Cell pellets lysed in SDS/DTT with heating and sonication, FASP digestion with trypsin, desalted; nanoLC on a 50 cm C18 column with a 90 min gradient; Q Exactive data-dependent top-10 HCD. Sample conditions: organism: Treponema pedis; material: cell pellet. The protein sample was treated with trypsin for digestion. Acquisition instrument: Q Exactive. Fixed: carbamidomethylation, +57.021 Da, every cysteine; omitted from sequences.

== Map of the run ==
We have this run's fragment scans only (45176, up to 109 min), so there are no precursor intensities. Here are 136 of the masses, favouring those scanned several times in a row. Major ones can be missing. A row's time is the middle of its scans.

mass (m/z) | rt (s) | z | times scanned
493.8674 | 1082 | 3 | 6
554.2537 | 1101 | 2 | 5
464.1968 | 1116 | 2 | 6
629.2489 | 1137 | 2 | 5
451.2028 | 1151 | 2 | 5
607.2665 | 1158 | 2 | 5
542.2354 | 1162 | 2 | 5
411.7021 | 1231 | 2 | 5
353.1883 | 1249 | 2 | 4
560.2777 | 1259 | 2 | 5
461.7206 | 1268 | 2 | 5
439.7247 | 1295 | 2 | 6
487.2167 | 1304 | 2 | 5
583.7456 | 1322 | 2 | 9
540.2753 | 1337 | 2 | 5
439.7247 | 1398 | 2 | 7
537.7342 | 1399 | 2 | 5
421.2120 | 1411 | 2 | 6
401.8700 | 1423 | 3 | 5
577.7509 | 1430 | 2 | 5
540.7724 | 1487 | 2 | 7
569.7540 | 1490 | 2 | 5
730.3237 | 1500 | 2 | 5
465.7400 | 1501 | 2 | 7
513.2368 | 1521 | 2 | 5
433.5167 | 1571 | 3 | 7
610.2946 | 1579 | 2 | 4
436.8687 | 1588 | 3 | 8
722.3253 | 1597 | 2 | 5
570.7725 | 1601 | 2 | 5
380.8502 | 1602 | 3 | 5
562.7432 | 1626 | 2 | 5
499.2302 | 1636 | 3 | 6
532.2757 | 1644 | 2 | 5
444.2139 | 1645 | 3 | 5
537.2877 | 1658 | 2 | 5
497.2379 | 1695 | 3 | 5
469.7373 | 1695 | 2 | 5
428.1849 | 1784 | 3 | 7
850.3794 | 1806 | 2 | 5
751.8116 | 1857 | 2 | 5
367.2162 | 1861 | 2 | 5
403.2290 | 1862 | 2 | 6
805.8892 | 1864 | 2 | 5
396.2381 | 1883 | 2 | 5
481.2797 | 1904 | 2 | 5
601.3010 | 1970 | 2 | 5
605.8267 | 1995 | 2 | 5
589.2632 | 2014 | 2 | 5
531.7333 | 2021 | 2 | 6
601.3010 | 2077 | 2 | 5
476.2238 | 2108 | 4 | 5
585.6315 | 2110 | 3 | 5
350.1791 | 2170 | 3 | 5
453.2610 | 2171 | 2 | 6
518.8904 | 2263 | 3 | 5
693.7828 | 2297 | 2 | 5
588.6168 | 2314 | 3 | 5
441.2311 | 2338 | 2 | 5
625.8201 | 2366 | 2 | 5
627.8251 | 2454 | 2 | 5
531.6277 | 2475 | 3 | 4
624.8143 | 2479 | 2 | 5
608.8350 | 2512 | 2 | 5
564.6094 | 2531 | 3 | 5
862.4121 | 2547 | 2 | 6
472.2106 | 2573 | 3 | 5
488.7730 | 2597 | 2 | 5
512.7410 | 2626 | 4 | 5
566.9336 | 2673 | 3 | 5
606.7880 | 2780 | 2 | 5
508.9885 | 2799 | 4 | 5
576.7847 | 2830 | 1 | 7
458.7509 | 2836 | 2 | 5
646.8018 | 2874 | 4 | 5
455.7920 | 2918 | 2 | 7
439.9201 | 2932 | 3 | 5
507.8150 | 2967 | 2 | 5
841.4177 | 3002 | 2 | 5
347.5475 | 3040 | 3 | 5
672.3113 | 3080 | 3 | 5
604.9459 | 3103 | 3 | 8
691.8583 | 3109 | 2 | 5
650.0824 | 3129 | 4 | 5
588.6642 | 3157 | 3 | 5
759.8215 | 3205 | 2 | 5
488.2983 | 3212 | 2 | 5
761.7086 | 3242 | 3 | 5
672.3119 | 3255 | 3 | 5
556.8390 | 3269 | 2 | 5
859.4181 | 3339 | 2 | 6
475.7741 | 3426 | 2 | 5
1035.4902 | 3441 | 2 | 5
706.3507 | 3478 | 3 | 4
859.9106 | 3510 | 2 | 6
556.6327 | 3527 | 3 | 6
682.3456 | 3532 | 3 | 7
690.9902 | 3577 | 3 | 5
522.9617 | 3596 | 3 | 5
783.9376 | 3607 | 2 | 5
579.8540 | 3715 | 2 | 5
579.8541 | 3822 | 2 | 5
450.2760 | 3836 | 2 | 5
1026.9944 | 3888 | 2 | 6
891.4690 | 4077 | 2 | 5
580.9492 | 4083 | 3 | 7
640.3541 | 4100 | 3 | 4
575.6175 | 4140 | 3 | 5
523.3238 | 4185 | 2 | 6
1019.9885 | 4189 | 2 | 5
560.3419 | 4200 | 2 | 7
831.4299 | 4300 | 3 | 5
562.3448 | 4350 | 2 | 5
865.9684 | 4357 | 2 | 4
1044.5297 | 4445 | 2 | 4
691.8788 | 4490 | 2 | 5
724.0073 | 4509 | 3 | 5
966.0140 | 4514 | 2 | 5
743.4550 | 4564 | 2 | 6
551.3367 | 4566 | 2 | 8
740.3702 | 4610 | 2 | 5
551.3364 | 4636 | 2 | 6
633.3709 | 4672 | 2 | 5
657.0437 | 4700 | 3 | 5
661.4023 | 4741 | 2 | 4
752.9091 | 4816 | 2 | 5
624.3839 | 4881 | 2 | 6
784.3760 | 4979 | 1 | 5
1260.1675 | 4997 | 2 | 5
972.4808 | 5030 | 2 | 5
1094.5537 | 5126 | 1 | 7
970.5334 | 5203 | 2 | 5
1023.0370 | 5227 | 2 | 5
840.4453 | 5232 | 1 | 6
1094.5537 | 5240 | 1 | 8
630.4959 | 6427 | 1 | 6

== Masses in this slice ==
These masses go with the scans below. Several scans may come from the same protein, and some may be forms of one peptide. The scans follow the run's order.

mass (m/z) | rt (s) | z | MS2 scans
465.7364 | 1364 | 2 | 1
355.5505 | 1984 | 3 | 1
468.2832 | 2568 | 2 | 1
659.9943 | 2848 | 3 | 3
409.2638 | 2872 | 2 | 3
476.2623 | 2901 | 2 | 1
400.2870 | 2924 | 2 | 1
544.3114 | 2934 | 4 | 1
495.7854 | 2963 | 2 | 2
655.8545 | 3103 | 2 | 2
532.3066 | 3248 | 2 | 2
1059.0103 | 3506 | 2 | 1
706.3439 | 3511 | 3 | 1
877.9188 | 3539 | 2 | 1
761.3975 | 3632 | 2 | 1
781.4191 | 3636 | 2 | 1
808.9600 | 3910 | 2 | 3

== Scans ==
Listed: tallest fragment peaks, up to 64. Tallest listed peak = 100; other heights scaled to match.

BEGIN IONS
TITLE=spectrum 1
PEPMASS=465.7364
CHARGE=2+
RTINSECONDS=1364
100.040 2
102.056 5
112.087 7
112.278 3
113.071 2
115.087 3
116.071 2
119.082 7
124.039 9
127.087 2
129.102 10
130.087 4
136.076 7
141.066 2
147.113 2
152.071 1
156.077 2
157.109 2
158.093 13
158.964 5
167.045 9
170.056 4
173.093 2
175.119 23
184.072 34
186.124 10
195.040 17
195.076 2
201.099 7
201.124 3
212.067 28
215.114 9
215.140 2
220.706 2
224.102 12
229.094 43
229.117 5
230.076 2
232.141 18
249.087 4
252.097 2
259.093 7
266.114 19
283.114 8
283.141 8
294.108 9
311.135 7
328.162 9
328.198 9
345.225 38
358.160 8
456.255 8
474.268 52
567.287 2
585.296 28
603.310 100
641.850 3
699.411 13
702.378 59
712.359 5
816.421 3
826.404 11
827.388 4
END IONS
What it could be:
  NNVEELGR, probability 0.99
Source protein: V-type ATPase 116 kDa subunit (TPE_1796, S5ZVG0, Treponema pedis)
Fragment ions:
- y1, 175.12
- y2, 232.14
- y3, 345.23
- y4, 474.27
- y5, 603.31
- y6, 702.38
- y7, 816.42
- b2, 229.09
- b3, 328.16
- y1-H2O, 157.11
- y1-NH3, 158.09
- y2-NH3, 215.11
- y3-NH3, 328.20
- y4-H2O, 456.26
- y5-H2O, 585.30
- b2-NH3, 212.07
- b3-NH3, 311.14
- a2, 201.10
- internal VE-CO, 201.12
- internal VE, 229.12
- internal EE, 259.09
- internal VEE, 358.16
- imm E, 102.06
- imm R-NH3, 112.09

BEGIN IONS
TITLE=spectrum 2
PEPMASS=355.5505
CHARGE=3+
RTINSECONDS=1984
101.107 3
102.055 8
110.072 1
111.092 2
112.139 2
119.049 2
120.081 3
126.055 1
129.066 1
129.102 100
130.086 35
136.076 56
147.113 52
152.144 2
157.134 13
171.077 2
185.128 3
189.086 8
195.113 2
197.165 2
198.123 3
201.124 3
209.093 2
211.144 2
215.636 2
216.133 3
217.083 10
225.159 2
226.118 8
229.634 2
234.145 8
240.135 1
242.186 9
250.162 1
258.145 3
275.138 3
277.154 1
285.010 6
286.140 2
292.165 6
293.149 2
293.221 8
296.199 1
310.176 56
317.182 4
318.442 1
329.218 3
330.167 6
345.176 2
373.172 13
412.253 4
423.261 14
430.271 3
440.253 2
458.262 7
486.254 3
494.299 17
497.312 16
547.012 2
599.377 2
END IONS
What it could be:
  LKSELALYK, probability 0.99
Source protein: V-type ATPase 116 kDa subunit (TPE_1796, S5ZVG0, Treponema pedis)
Fragment ions:
- y1, 147.11
- y2, 310.18
- y3, 423.26
- y4, 494.30
- b2, 242.19
- b3, 329.22
- b4, 458.26
- b4++, 229.63
- y1-H2O, 129.10
- y1-NH3, 130.09
- y2-H2O, 292.17
- y2-NH3, 293.15
- b2-NH3, 225.16
- b4-H2O, 440.25
- internal LA-CO, 157.13
- internal LA, 185.13
- internal SE-CO, 189.09
- internal KS-H2O, 198.12
- internal KS, 216.13
- internal SE, 217.08
- internal LY, 277.15
- internal SEL, 330.17
- internal KSE, 345.18
- imm K, 101.11
- imm E, 102.06
- imm Y, 136.08

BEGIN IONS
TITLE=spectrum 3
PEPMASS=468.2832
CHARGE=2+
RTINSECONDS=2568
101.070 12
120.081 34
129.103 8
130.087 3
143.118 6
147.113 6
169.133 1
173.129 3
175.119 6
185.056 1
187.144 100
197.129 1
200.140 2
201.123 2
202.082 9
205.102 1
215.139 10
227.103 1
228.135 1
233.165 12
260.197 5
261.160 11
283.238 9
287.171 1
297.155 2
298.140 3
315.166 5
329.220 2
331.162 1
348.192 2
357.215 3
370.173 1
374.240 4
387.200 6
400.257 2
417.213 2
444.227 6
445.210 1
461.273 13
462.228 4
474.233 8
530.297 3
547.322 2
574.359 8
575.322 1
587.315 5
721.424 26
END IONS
What it could be:
  TIFLSNIK, probability 0.99
Source protein: V-type ATPase 116 kDa subunit (TPE_1796, S5ZVG0, Treponema pedis)
Fragment ions:
- y1, 147.11
- y2, 260.20
- y3, 374.24
- y4, 461.27
- y5, 574.36
- y6, 721.42
- b2, 215.14
- y1-H2O, 129.10
- y1-NH3, 130.09
- y3-NH3, 357.22
- b2-H2O, 197.13
- a2, 187.14
- internal LS-CO, 173.13
- internal NI-CO, 200.14
- internal LS, 201.12
- internal SN, 202.08
- internal NI, 228.14
- internal IF-CO, 233.17
- internal IF, 261.16
- internal LSN-H2O, 297.16
- internal LSN, 315.17
- internal FLS, 348.19
- imm F, 120.08

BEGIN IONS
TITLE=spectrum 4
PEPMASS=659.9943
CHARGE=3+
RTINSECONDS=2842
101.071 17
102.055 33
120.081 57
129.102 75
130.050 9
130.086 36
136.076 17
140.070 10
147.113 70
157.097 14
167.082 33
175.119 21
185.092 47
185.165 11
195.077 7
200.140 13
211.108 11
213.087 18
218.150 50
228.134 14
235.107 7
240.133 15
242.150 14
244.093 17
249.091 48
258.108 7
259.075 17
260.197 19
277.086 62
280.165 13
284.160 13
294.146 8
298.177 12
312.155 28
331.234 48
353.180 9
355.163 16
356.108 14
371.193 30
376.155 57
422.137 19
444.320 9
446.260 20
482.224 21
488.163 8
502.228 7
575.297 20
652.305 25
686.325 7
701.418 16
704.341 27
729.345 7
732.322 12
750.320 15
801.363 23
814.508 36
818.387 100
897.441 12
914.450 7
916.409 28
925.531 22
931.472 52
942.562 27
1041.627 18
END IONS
What it could be:
  EKDFTEPSLLNEEDALK, probability 0.99
Source protein: V-type ATPase 116 kDa subunit (TPE_1796, S5ZVG0, Treponema pedis)
Fragment ions:
- y1, 147.11
- y2, 260.20
- y3, 331.23
- y4, 446.26
- y5, 575.30
- y6, 704.34
- y7, 818.39
- y8, 931.47
- y1-H2O, 129.10
- y1-NH3, 130.09
- y7-NH3, 801.36
- y8-NH3, 914.45
- b2-H2O, 240.13
- b3-H2O, 355.16
- b4-H2O, 502.23
- b6-H2O, 732.32
- b8-H2O, 916.41
- a1, 102.06
- internal PSL-H2O, 280.17
- internal PSL, 298.18
- internal NEED, 488.16
- imm F, 120.08
Likely interfering peptide: M[Oxidation]EVQLQELIAK, 2+, precursor 659.36. Ions: y2 218.15, b2 277.09, b3 376.16, y4 444.32, y6 701.42, y7 814.51, y8 942.56, y9 1041.63

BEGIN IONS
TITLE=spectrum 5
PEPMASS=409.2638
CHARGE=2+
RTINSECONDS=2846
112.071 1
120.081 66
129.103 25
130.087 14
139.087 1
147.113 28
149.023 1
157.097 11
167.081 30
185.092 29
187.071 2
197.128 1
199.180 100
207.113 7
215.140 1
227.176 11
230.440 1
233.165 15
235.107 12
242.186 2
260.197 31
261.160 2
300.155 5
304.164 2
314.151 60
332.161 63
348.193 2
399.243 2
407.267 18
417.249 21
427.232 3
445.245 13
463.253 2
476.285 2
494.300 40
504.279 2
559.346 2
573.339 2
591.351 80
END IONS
What it could be:
  LLPSFLK, probability 0.90
Source protein: V-type ATPase 116 kDa subunit (TPE_1796, S5ZVG0, Treponema pedis)
Fragment ions:
- y1, 147.11
- y2, 260.20
- y3, 407.27
- y4, 494.30
- y5, 591.35
- b2, 227.18
- y1-H2O, 129.10
- y1-NH3, 130.09
- y2-H2O, 242.19
- y4-H2O, 476.29
- y5-H2O, 573.34
- a2, 199.18
- internal PS-CO, 157.10
- internal PS-H2O, 167.08
- internal PS, 185.09
- internal SF-CO, 207.11
- internal FL-CO, 233.17
- internal SF, 235.11
- internal FL, 261.16
- internal PSF-H2O, 314.15
- internal PSF, 332.16
- internal SFL, 348.19
- internal LPSF, 445.25
- imm F, 120.08

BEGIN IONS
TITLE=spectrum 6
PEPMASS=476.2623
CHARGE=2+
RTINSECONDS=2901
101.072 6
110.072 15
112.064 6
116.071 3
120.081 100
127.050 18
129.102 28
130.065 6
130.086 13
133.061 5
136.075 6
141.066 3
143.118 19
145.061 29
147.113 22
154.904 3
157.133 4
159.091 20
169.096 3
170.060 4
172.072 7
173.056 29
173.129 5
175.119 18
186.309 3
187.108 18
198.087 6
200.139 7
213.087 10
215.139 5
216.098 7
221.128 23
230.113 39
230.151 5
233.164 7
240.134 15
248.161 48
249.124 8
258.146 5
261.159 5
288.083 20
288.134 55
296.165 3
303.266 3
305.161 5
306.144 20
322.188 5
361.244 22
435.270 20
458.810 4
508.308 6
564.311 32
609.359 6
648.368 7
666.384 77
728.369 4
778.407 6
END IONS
What it could be:
  DGIGTFLTK, probability 0.99
Source protein: Flagellar synthesis regulator FleN (TPE_0146, S5ZJD3, Treponema pedis)
Fragment ions:
- y1, 147.11
- y2, 248.16
- y3, 361.24
- y4, 508.31
- y5, 609.36
- y6, 666.38
- b2, 173.06
- y1-H2O, 129.10
- y1-NH3, 130.09
- y2-H2O, 230.15
- y6-H2O, 648.37
- a2, 145.06
- a3, 258.15
- internal LT, 215.14
- internal TF-CO, 221.13
- internal FL-CO, 233.16
- internal TF, 249.12
- internal FL, 261.16
- internal GTF-H2O, 288.13
- internal GTF, 306.14
- imm F, 120.08

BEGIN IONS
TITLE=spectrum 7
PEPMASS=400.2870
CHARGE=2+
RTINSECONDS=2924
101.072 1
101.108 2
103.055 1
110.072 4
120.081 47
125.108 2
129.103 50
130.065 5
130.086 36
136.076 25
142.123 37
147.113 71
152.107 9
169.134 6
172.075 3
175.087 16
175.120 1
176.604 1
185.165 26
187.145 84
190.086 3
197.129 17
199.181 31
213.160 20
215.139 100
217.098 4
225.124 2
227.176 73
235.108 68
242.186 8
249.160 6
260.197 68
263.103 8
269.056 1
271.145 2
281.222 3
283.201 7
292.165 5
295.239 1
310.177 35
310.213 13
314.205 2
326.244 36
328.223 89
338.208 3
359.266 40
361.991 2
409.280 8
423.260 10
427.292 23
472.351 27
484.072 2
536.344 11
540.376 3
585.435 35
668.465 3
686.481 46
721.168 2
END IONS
What it could be:
  ITLLVLK, probability 0.98
Source protein: V-type ATPase 116 kDa subunit (TPE_1796, S5ZVG0, Treponema pedis)
Fragment ions:
- y1, 147.11
- y2, 260.20
- y3, 359.27
- y4, 472.35
- y5, 585.44
- y6, 686.48
- b2, 215.14
- b3, 328.22
- b5, 540.38
- y1-H2O, 129.10
- y1-NH3, 130.09
- y2-H2O, 242.19
- y6-H2O, 668.47
- b2-H2O, 197.13
- b3-H2O, 310.21
- a2, 187.15
- internal LV-CO, 185.17
- internal LL-CO, 199.18
- internal LV, 213.16
- internal LL, 227.18
- internal LLV, 326.24
- internal TLLV, 427.29
- imm K, 101.11

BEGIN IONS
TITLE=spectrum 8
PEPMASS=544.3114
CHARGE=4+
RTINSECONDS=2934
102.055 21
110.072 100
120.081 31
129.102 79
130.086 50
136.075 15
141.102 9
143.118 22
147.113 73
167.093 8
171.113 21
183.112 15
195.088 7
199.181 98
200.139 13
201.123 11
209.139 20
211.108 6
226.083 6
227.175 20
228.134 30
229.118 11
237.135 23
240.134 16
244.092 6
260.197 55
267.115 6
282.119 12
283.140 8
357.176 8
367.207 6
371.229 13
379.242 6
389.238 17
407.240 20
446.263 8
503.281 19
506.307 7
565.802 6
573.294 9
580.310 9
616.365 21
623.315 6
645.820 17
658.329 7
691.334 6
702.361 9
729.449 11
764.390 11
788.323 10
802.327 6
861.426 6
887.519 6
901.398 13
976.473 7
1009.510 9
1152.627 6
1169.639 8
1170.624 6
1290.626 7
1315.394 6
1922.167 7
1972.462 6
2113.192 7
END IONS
What it could be:
  LGLVHVEEKPANGTLINELK, probability 0.90
Source protein: V-type ATPase 116 kDa subunit (TPE_1796, S5ZVG0, Treponema pedis)
Fragment ions:
- y1, 147.11
- y2, 260.20
- y3, 389.24
- y4, 503.28
- y5, 616.37
- y6, 729.45
- y8, 887.52
- b2, 171.11
- y1-H2O, 129.10
- y1-NH3, 130.09
- y3-H2O, 371.23
- y7-NH3++, 407.24
- y11-NH3, 1152.63
- a2, 143.12
- internal PAN, 283.14
- internal INE, 357.18
- imm E, 102.06
- imm H, 110.07

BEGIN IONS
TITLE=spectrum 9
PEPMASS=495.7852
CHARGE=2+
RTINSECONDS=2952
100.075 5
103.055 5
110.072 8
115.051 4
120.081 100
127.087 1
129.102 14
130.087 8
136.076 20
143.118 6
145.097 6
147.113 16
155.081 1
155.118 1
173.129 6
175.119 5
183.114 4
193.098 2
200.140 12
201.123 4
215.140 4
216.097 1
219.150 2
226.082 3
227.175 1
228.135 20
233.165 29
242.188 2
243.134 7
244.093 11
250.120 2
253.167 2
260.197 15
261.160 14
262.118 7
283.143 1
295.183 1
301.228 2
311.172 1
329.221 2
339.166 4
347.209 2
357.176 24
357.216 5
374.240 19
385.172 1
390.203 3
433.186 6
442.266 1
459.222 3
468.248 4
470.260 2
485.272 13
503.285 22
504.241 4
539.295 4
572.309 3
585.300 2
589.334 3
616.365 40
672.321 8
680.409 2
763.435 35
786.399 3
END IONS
What it could be:
  GGLFLENLK, probability 0.99
Source protein: Flagellar synthesis regulator FleN (TPE_0146, S5ZJD3, Treponema pedis)
Fragment ions:
- y1, 147.11
- y2, 260.20
- y3, 374.24
- y4, 503.29
- y5, 616.37
- y6, 763.44
- b2, 115.05
- b3, 228.14
- y1-H2O, 129.10
- y1-NH3, 130.09
- y2-H2O, 242.19
- y3-NH3, 357.22
- y4-H2O, 485.27
- a3, 200.14
- internal LE-CO, 215.14
- internal EN-CO, 216.10
- internal EN-H2O, 226.08
- internal LF-CO, 233.17
- internal LE, 243.13
- internal EN, 244.09
- internal LF, 261.16
- internal LEN-H2O, 339.17
- internal LEN, 357.18
- internal FLE, 390.20
- internal LENL, 470.26
- imm F, 120.08

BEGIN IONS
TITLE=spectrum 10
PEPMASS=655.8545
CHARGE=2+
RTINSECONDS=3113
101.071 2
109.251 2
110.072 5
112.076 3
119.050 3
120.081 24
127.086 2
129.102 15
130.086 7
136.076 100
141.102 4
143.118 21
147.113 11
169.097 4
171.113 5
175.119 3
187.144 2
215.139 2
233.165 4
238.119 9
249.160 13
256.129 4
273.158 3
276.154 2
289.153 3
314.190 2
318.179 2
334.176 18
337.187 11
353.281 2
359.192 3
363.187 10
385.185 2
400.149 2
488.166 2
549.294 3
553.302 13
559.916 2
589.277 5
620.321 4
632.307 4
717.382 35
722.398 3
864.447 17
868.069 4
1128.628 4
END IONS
What it could be:
  GIYLFPASVSEK, probability 0.99
Source protein: V-type ATPase 116 kDa subunit (TPE_1796, S5ZVG0, Treponema pedis)
Fragment ions:
- y1, 147.11
- y2, 276.15
- y3, 363.19
- y5, 549.29
- y6, 620.32
- y7, 717.38
- y7++, 359.19
- y8, 864.45
- b2, 171.11
- b3, 334.18
- y1-H2O, 129.10
- y1-NH3, 130.09
- a2, 143.12
- internal PA-CO, 141.10
- internal PA, 169.10
- internal PAS-H2O, 238.12
- internal PAS, 256.13
- imm F, 120.08
- imm Y, 136.08

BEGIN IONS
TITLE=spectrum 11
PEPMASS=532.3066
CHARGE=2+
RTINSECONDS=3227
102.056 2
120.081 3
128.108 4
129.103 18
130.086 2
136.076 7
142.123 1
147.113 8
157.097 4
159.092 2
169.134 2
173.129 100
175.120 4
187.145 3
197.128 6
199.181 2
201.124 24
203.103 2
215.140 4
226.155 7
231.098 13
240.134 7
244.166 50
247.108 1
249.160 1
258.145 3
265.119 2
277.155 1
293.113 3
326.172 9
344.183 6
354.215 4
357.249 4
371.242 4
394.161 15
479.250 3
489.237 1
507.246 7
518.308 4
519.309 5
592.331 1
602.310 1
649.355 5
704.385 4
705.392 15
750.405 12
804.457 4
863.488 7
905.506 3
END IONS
What it could be:
  SLLTEYLPK, probability 0.99
Source protein: V-type ATPase 116 kDa subunit (TPE_1796, S5ZVG0, Treponema pedis)
Fragment ions:
- y1, 147.11
- y2, 244.17
- y3, 357.25
- y5, 649.36
- y6, 750.41
- y7, 863.49
- b2, 201.12
- y1-H2O, 129.10
- y1-NH3, 130.09
- y2-H2O, 226.16
- a2, 173.13
- internal LT-CO, 187.15
- internal LT-H2O, 197.13
- internal TE-CO, 203.10
- internal LT, 215.14
- internal TE, 231.10
- internal YL-CO, 249.16
- internal EY-CO, 265.12
- internal YL, 277.16
- internal EY, 293.11
- internal LTE-H2O, 326.17
- internal LTE, 344.18
- internal TEY, 394.16
- internal LTEY, 507.25
- imm E, 102.06
- imm Y, 136.08
Likely interfering peptide: GVTVWFPVR, 2+, precursor 530.80. Ions: b2 157.10, y1 175.12, b3 258.15, y3 371.24, y4 518.31, y5 704.39

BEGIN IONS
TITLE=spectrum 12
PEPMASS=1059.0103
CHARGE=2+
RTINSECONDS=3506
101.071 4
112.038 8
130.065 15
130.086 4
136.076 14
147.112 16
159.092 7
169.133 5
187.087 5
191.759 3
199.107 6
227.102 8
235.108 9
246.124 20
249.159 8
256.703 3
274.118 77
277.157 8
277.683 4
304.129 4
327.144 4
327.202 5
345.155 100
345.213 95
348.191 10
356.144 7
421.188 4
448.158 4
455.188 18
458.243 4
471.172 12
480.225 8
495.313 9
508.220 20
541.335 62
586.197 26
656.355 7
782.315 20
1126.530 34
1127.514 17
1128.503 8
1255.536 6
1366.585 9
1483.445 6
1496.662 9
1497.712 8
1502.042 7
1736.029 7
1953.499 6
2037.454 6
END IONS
What it could be:
  SWAYILQEPEEDDPVPTK, probability 0.90
Source protein: V-type ATPase 116 kDa subunit (TPE_1796, S5ZVG0, Treponema pedis)
Fragment ions:
- y1, 147.11
- y3, 345.21
- y5, 541.34
- y6, 656.36
- y10, 1126.53
- b2, 274.12
- b3, 345.16
- b4, 508.22
- y1-NH3, 130.09
- y3-H2O, 327.20
- y12-NH3, 1366.59
- b3-H2O, 327.14
- a2, 246.12
- a4, 480.23
- internal PT, 199.11
- internal EP, 227.10
- internal AY, 235.11
- internal YI-CO, 249.16
- internal YI, 277.16
- internal AYI, 348.19
- internal EPE, 356.14
- internal WAY, 421.19
- internal PEED, 471.17
- internal PEEDD, 586.20
- imm Q, 101.07
- imm Y, 136.08
- imm W, 159.09

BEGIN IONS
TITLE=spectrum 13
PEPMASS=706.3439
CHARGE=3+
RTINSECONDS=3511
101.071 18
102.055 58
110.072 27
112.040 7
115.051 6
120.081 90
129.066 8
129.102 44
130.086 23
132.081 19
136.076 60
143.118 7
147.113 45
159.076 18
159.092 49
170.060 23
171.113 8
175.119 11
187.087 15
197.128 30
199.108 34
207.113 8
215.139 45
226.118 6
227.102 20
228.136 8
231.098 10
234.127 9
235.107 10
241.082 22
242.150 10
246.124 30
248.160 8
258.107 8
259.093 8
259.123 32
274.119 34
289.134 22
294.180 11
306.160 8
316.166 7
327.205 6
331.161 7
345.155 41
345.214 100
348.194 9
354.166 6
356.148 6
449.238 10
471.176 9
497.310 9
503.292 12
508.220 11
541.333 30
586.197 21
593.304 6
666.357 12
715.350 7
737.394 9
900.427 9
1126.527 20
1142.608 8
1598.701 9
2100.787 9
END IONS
The same neutral mass as scan 12, in a different charge state and at about the same time. Shared peaks include that scan's b2, b3, b4, y1, y3, y5 and y10.
What it could be:
  SWAYILQEPEEDDPVPTK, probability 0.98
Source protein: V-type ATPase 116 kDa subunit (TPE_1796, S5ZVG0, Treponema pedis)
Fragment ions:
- y1, 147.11
- y2, 248.16
- y3, 345.21
- y5, 541.33
- y8, 900.43
- y10, 1126.53
- b2, 274.12
- b3, 345.16
- b4, 508.22
- y1-H2O, 129.10
- y1-NH3, 130.09
- y3-H2O, 327.21
- a2, 246.12
- internal PVP, 294.18
- internal AYI, 348.19
- internal PEEDD, 586.20
- imm Q, 101.07
- imm E, 102.06
- imm Y, 136.08
- imm W, 159.09

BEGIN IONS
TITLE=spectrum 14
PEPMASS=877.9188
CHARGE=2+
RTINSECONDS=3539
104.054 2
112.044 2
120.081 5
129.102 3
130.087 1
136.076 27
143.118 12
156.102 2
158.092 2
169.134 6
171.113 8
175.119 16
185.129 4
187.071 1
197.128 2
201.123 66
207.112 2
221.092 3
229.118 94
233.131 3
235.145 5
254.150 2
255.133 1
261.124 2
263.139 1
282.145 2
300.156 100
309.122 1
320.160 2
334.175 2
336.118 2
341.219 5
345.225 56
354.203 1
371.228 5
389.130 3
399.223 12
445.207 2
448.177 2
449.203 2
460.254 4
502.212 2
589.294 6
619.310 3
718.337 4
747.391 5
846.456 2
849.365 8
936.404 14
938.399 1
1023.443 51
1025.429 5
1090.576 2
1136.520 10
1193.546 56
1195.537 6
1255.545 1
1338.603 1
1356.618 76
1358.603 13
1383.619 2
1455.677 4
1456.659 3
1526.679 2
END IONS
What it could be:
  DIAVYGISSMEEDGIR, probability 0.99
Source protein: V-type ATPase 116 kDa subunit (TPE_1796, S5ZVG0, Treponema pedis)
Fragment ions:
- y1, 175.12
- y3, 345.23
- y4, 460.25
- y5, 589.29
- y6, 718.34
- y8, 936.40
- y9, 1023.44
- y10, 1136.52
- y11, 1193.55
- y12, 1356.62
- y13, 1455.68
- b2, 229.12
- b3, 300.16
- b4, 399.22
- b6, 619.31
- y1-NH3, 158.09
- y12-H2O, 1338.60
- b3-H2O, 282.15
- a2, 201.12
- a4, 371.23
- internal AV-CO, 143.12
- internal AV, 171.11
- internal IA, 185.13
- internal YG, 221.09
- internal VY-CO, 235.15
- internal VY, 263.14
- internal VYG, 320.16
- internal AVY, 334.18
- imm M, 104.05
- imm Y, 136.08

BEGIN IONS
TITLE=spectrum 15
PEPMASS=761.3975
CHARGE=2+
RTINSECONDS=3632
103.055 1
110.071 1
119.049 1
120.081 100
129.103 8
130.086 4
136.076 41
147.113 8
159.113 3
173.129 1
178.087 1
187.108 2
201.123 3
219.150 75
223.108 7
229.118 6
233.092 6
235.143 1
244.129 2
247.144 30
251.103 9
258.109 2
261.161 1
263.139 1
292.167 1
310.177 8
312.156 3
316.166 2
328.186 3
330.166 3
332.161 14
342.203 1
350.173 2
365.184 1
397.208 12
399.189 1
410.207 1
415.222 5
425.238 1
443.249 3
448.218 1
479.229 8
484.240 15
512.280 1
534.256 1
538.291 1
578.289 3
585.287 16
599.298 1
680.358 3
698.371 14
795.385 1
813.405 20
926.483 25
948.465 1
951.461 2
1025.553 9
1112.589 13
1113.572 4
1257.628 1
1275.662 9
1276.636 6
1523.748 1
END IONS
What it could be:
  FVYSVLDLTSSYK, probability 0.99
Source protein: V-type ATPase 116 kDa subunit (TPE_1796, S5ZVG0, Treponema pedis)
Fragment ions:
- y1, 147.11
- y2, 310.18
- y3, 397.21
- y4, 484.24
- y5, 585.29
- y6, 698.37
- y7, 813.41
- y8, 926.48
- y9, 1025.55
- y10, 1112.59
- y11, 1275.66
- b2, 247.14
- b3, 410.21
- y1-H2O, 129.10
- y1-NH3, 130.09
- y2-H2O, 292.17
- y6-H2O, 680.36
- y7-H2O, 795.39
- y11-H2O, 1257.63
- b4-H2O, 479.23
- a2, 219.15
- internal SV-CO, 159.11
- internal SV, 187.11
- internal LD-CO, 201.12
- internal YS-CO, 223.11
- internal LD, 229.12
- internal YS-H2O, 233.09
- internal VY-CO, 235.14
- internal YS, 251.10
- internal VY, 263.14
- internal DLT-H2O, 312.16
- internal VLD, 328.19
- internal DLT, 330.17
- internal VYS-H2O, 332.16
- internal LDL, 342.20
- internal VYS, 350.17
- internal SVLD, 415.22
- internal LDLT, 443.25
- imm F, 120.08
- imm Y, 136.08

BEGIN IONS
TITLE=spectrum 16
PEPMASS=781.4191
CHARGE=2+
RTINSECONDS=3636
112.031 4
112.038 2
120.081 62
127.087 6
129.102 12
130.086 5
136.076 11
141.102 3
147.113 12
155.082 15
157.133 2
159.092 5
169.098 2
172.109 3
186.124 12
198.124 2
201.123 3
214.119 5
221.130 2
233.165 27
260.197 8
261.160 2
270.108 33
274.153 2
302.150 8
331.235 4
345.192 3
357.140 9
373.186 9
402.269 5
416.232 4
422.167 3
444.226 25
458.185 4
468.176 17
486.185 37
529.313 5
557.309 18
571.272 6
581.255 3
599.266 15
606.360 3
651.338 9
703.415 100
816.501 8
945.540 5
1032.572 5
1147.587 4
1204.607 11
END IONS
What it could be:
  FIPGDSEIPGFAALK, probability 0.99
Source protein: Flagellar synthesis regulator FleN (TPE_0146, S5ZJD3, Treponema pedis)
Fragment ions:
- y1, 147.11
- y2, 260.20
- y3, 331.24
- y4, 402.27
- y6, 606.36
- y7, 703.42
- y8, 816.50
- y9, 945.54
- y10, 1032.57
- y11, 1147.59
- y12, 1204.61
- y13++, 651.34
- b2, 261.16
- y1-H2O, 129.10
- y1-NH3, 130.09
- a2, 233.17
- internal PG-CO, 127.09
- internal PG, 155.08
- internal PGD, 270.11
- internal PGF, 302.15
- internal PGDS, 357.14
- internal PGFA, 373.19
- internal PGFAA, 444.23
- internal PGDSE, 486.19
- internal PGFAAL, 557.31
- internal PGDSEI, 599.27
- imm F, 120.08

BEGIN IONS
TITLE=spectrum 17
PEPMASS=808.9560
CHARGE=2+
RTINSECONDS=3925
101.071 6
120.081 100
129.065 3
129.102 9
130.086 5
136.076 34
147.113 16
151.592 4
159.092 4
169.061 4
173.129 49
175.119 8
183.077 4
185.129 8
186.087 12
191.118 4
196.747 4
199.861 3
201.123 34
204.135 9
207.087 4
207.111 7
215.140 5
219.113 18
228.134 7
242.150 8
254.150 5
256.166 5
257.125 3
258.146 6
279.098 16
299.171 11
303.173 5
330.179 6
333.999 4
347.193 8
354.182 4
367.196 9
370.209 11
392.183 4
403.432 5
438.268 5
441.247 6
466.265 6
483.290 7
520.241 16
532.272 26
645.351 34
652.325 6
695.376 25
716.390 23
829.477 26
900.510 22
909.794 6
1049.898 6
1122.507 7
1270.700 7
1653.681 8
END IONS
What it could be:
  SLFAANLAIALGQAEK, probability 0.99
Source protein: Flagellar synthesis regulator FleN (TPE_0146, S5ZJD3, Treponema pedis)
Fragment ions:
- y1, 147.11
- y3, 347.19
- y5, 532.27
- y6, 645.35
- y7, 716.39
- y8, 829.48
- y9, 900.51
- b2, 201.12
- b13, 1270.70
- y1-H2O, 129.10
- y1-NH3, 130.09
- y2-H2O, 258.15
- b3-H2O, 330.18
- a2, 173.13
- internal LA, 185.13
- internal AN, 186.09
- internal FA-CO, 191.12
- internal FA, 219.11
- internal NL, 228.13
- internal ALG, 242.15
- internal AIA, 256.17
- internal AAN, 257.13
- internal ANL, 299.17
- internal AANL, 370.21
- imm Q, 101.07
- imm F, 120.08
Likely interfering peptide: YDLQISFVDAVYGK, 2+, precursor 809.41. Ions: y2 204.14, b2 279.10, y3 367.20, b3 392.18, y4 466.27, b4 520.24, y6 652.33

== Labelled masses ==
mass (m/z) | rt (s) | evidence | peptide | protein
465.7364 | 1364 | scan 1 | NNVEELGR | V-type ATPase 116 kDa subunit (S5ZVG0)
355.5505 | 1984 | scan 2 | LKSELALYK | V-type ATPase 116 kDa subunit (S5ZVG0)
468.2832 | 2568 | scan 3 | TIFLSNIK | V-type ATPase 116 kDa subunit (S5ZVG0)
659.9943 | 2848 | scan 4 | EKDFTEPSLLNEEDALK | V-type ATPase 116 kDa subunit (S5ZVG0)
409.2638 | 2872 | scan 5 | LLPSFLK | V-type ATPase 116 kDa subunit (S5ZVG0)
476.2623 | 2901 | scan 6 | DGIGTFLTK | Flagellar synthesis regulator FleN (S5ZJD3)
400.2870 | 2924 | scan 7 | ITLLVLK | V-type ATPase 116 kDa subunit (S5ZVG0)
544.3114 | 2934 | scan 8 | LGLVHVEEKPANGTLINELK | V-type ATPase 116 kDa subunit (S5ZVG0)
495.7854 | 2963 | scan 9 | GGLFLENLK | Flagellar synthesis regulator FleN (S5ZJD3)
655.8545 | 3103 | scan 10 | GIYLFPASVSEK | V-type ATPase 116 kDa subunit (S5ZVG0)
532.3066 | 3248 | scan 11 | SLLTEYLPK | V-type ATPase 116 kDa subunit (S5ZVG0)
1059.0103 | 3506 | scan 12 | SWAYILQEPEEDDPVPTK | V-type ATPase 116 kDa subunit (S5ZVG0)
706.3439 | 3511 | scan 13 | SWAYILQEPEEDDPVPTK | V-type ATPase 116 kDa subunit (S5ZVG0)
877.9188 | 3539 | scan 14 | DIAVYGISSMEEDGIR | V-type ATPase 116 kDa subunit (S5ZVG0)
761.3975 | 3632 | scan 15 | FVYSVLDLTSSYK | V-type ATPase 116 kDa subunit (S5ZVG0)
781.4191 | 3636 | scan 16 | FIPGDSEIPGFAALK | Flagellar synthesis regulator FleN (S5ZJD3)
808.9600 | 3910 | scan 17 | SLFAANLAIALGQAEK | Flagellar synthesis regulator FleN (S5ZJD3)

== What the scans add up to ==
- Scans 1, 2, 3, 4, 5, 7, 8, 10, 11, 12, 13, 14 and 15: 12 peptides of V-type ATPase 116 kDa subunit (TPE_1796, S5ZVG0, Treponema pedis). These scans cover residues 8-14, 27-46, 57-65, 68-114, 131-142, 153-160, 285-302 and 404-426 of its 627 residues.
- Scans 6, 9, 16 and 17: 4 peptides of Flagellar synthesis regulator FleN (TPE_0146, S5ZJD3, Treponema pedis). These scans cover residues 16-31, 56-64, 82-96 and 173-181 of its 380 residues.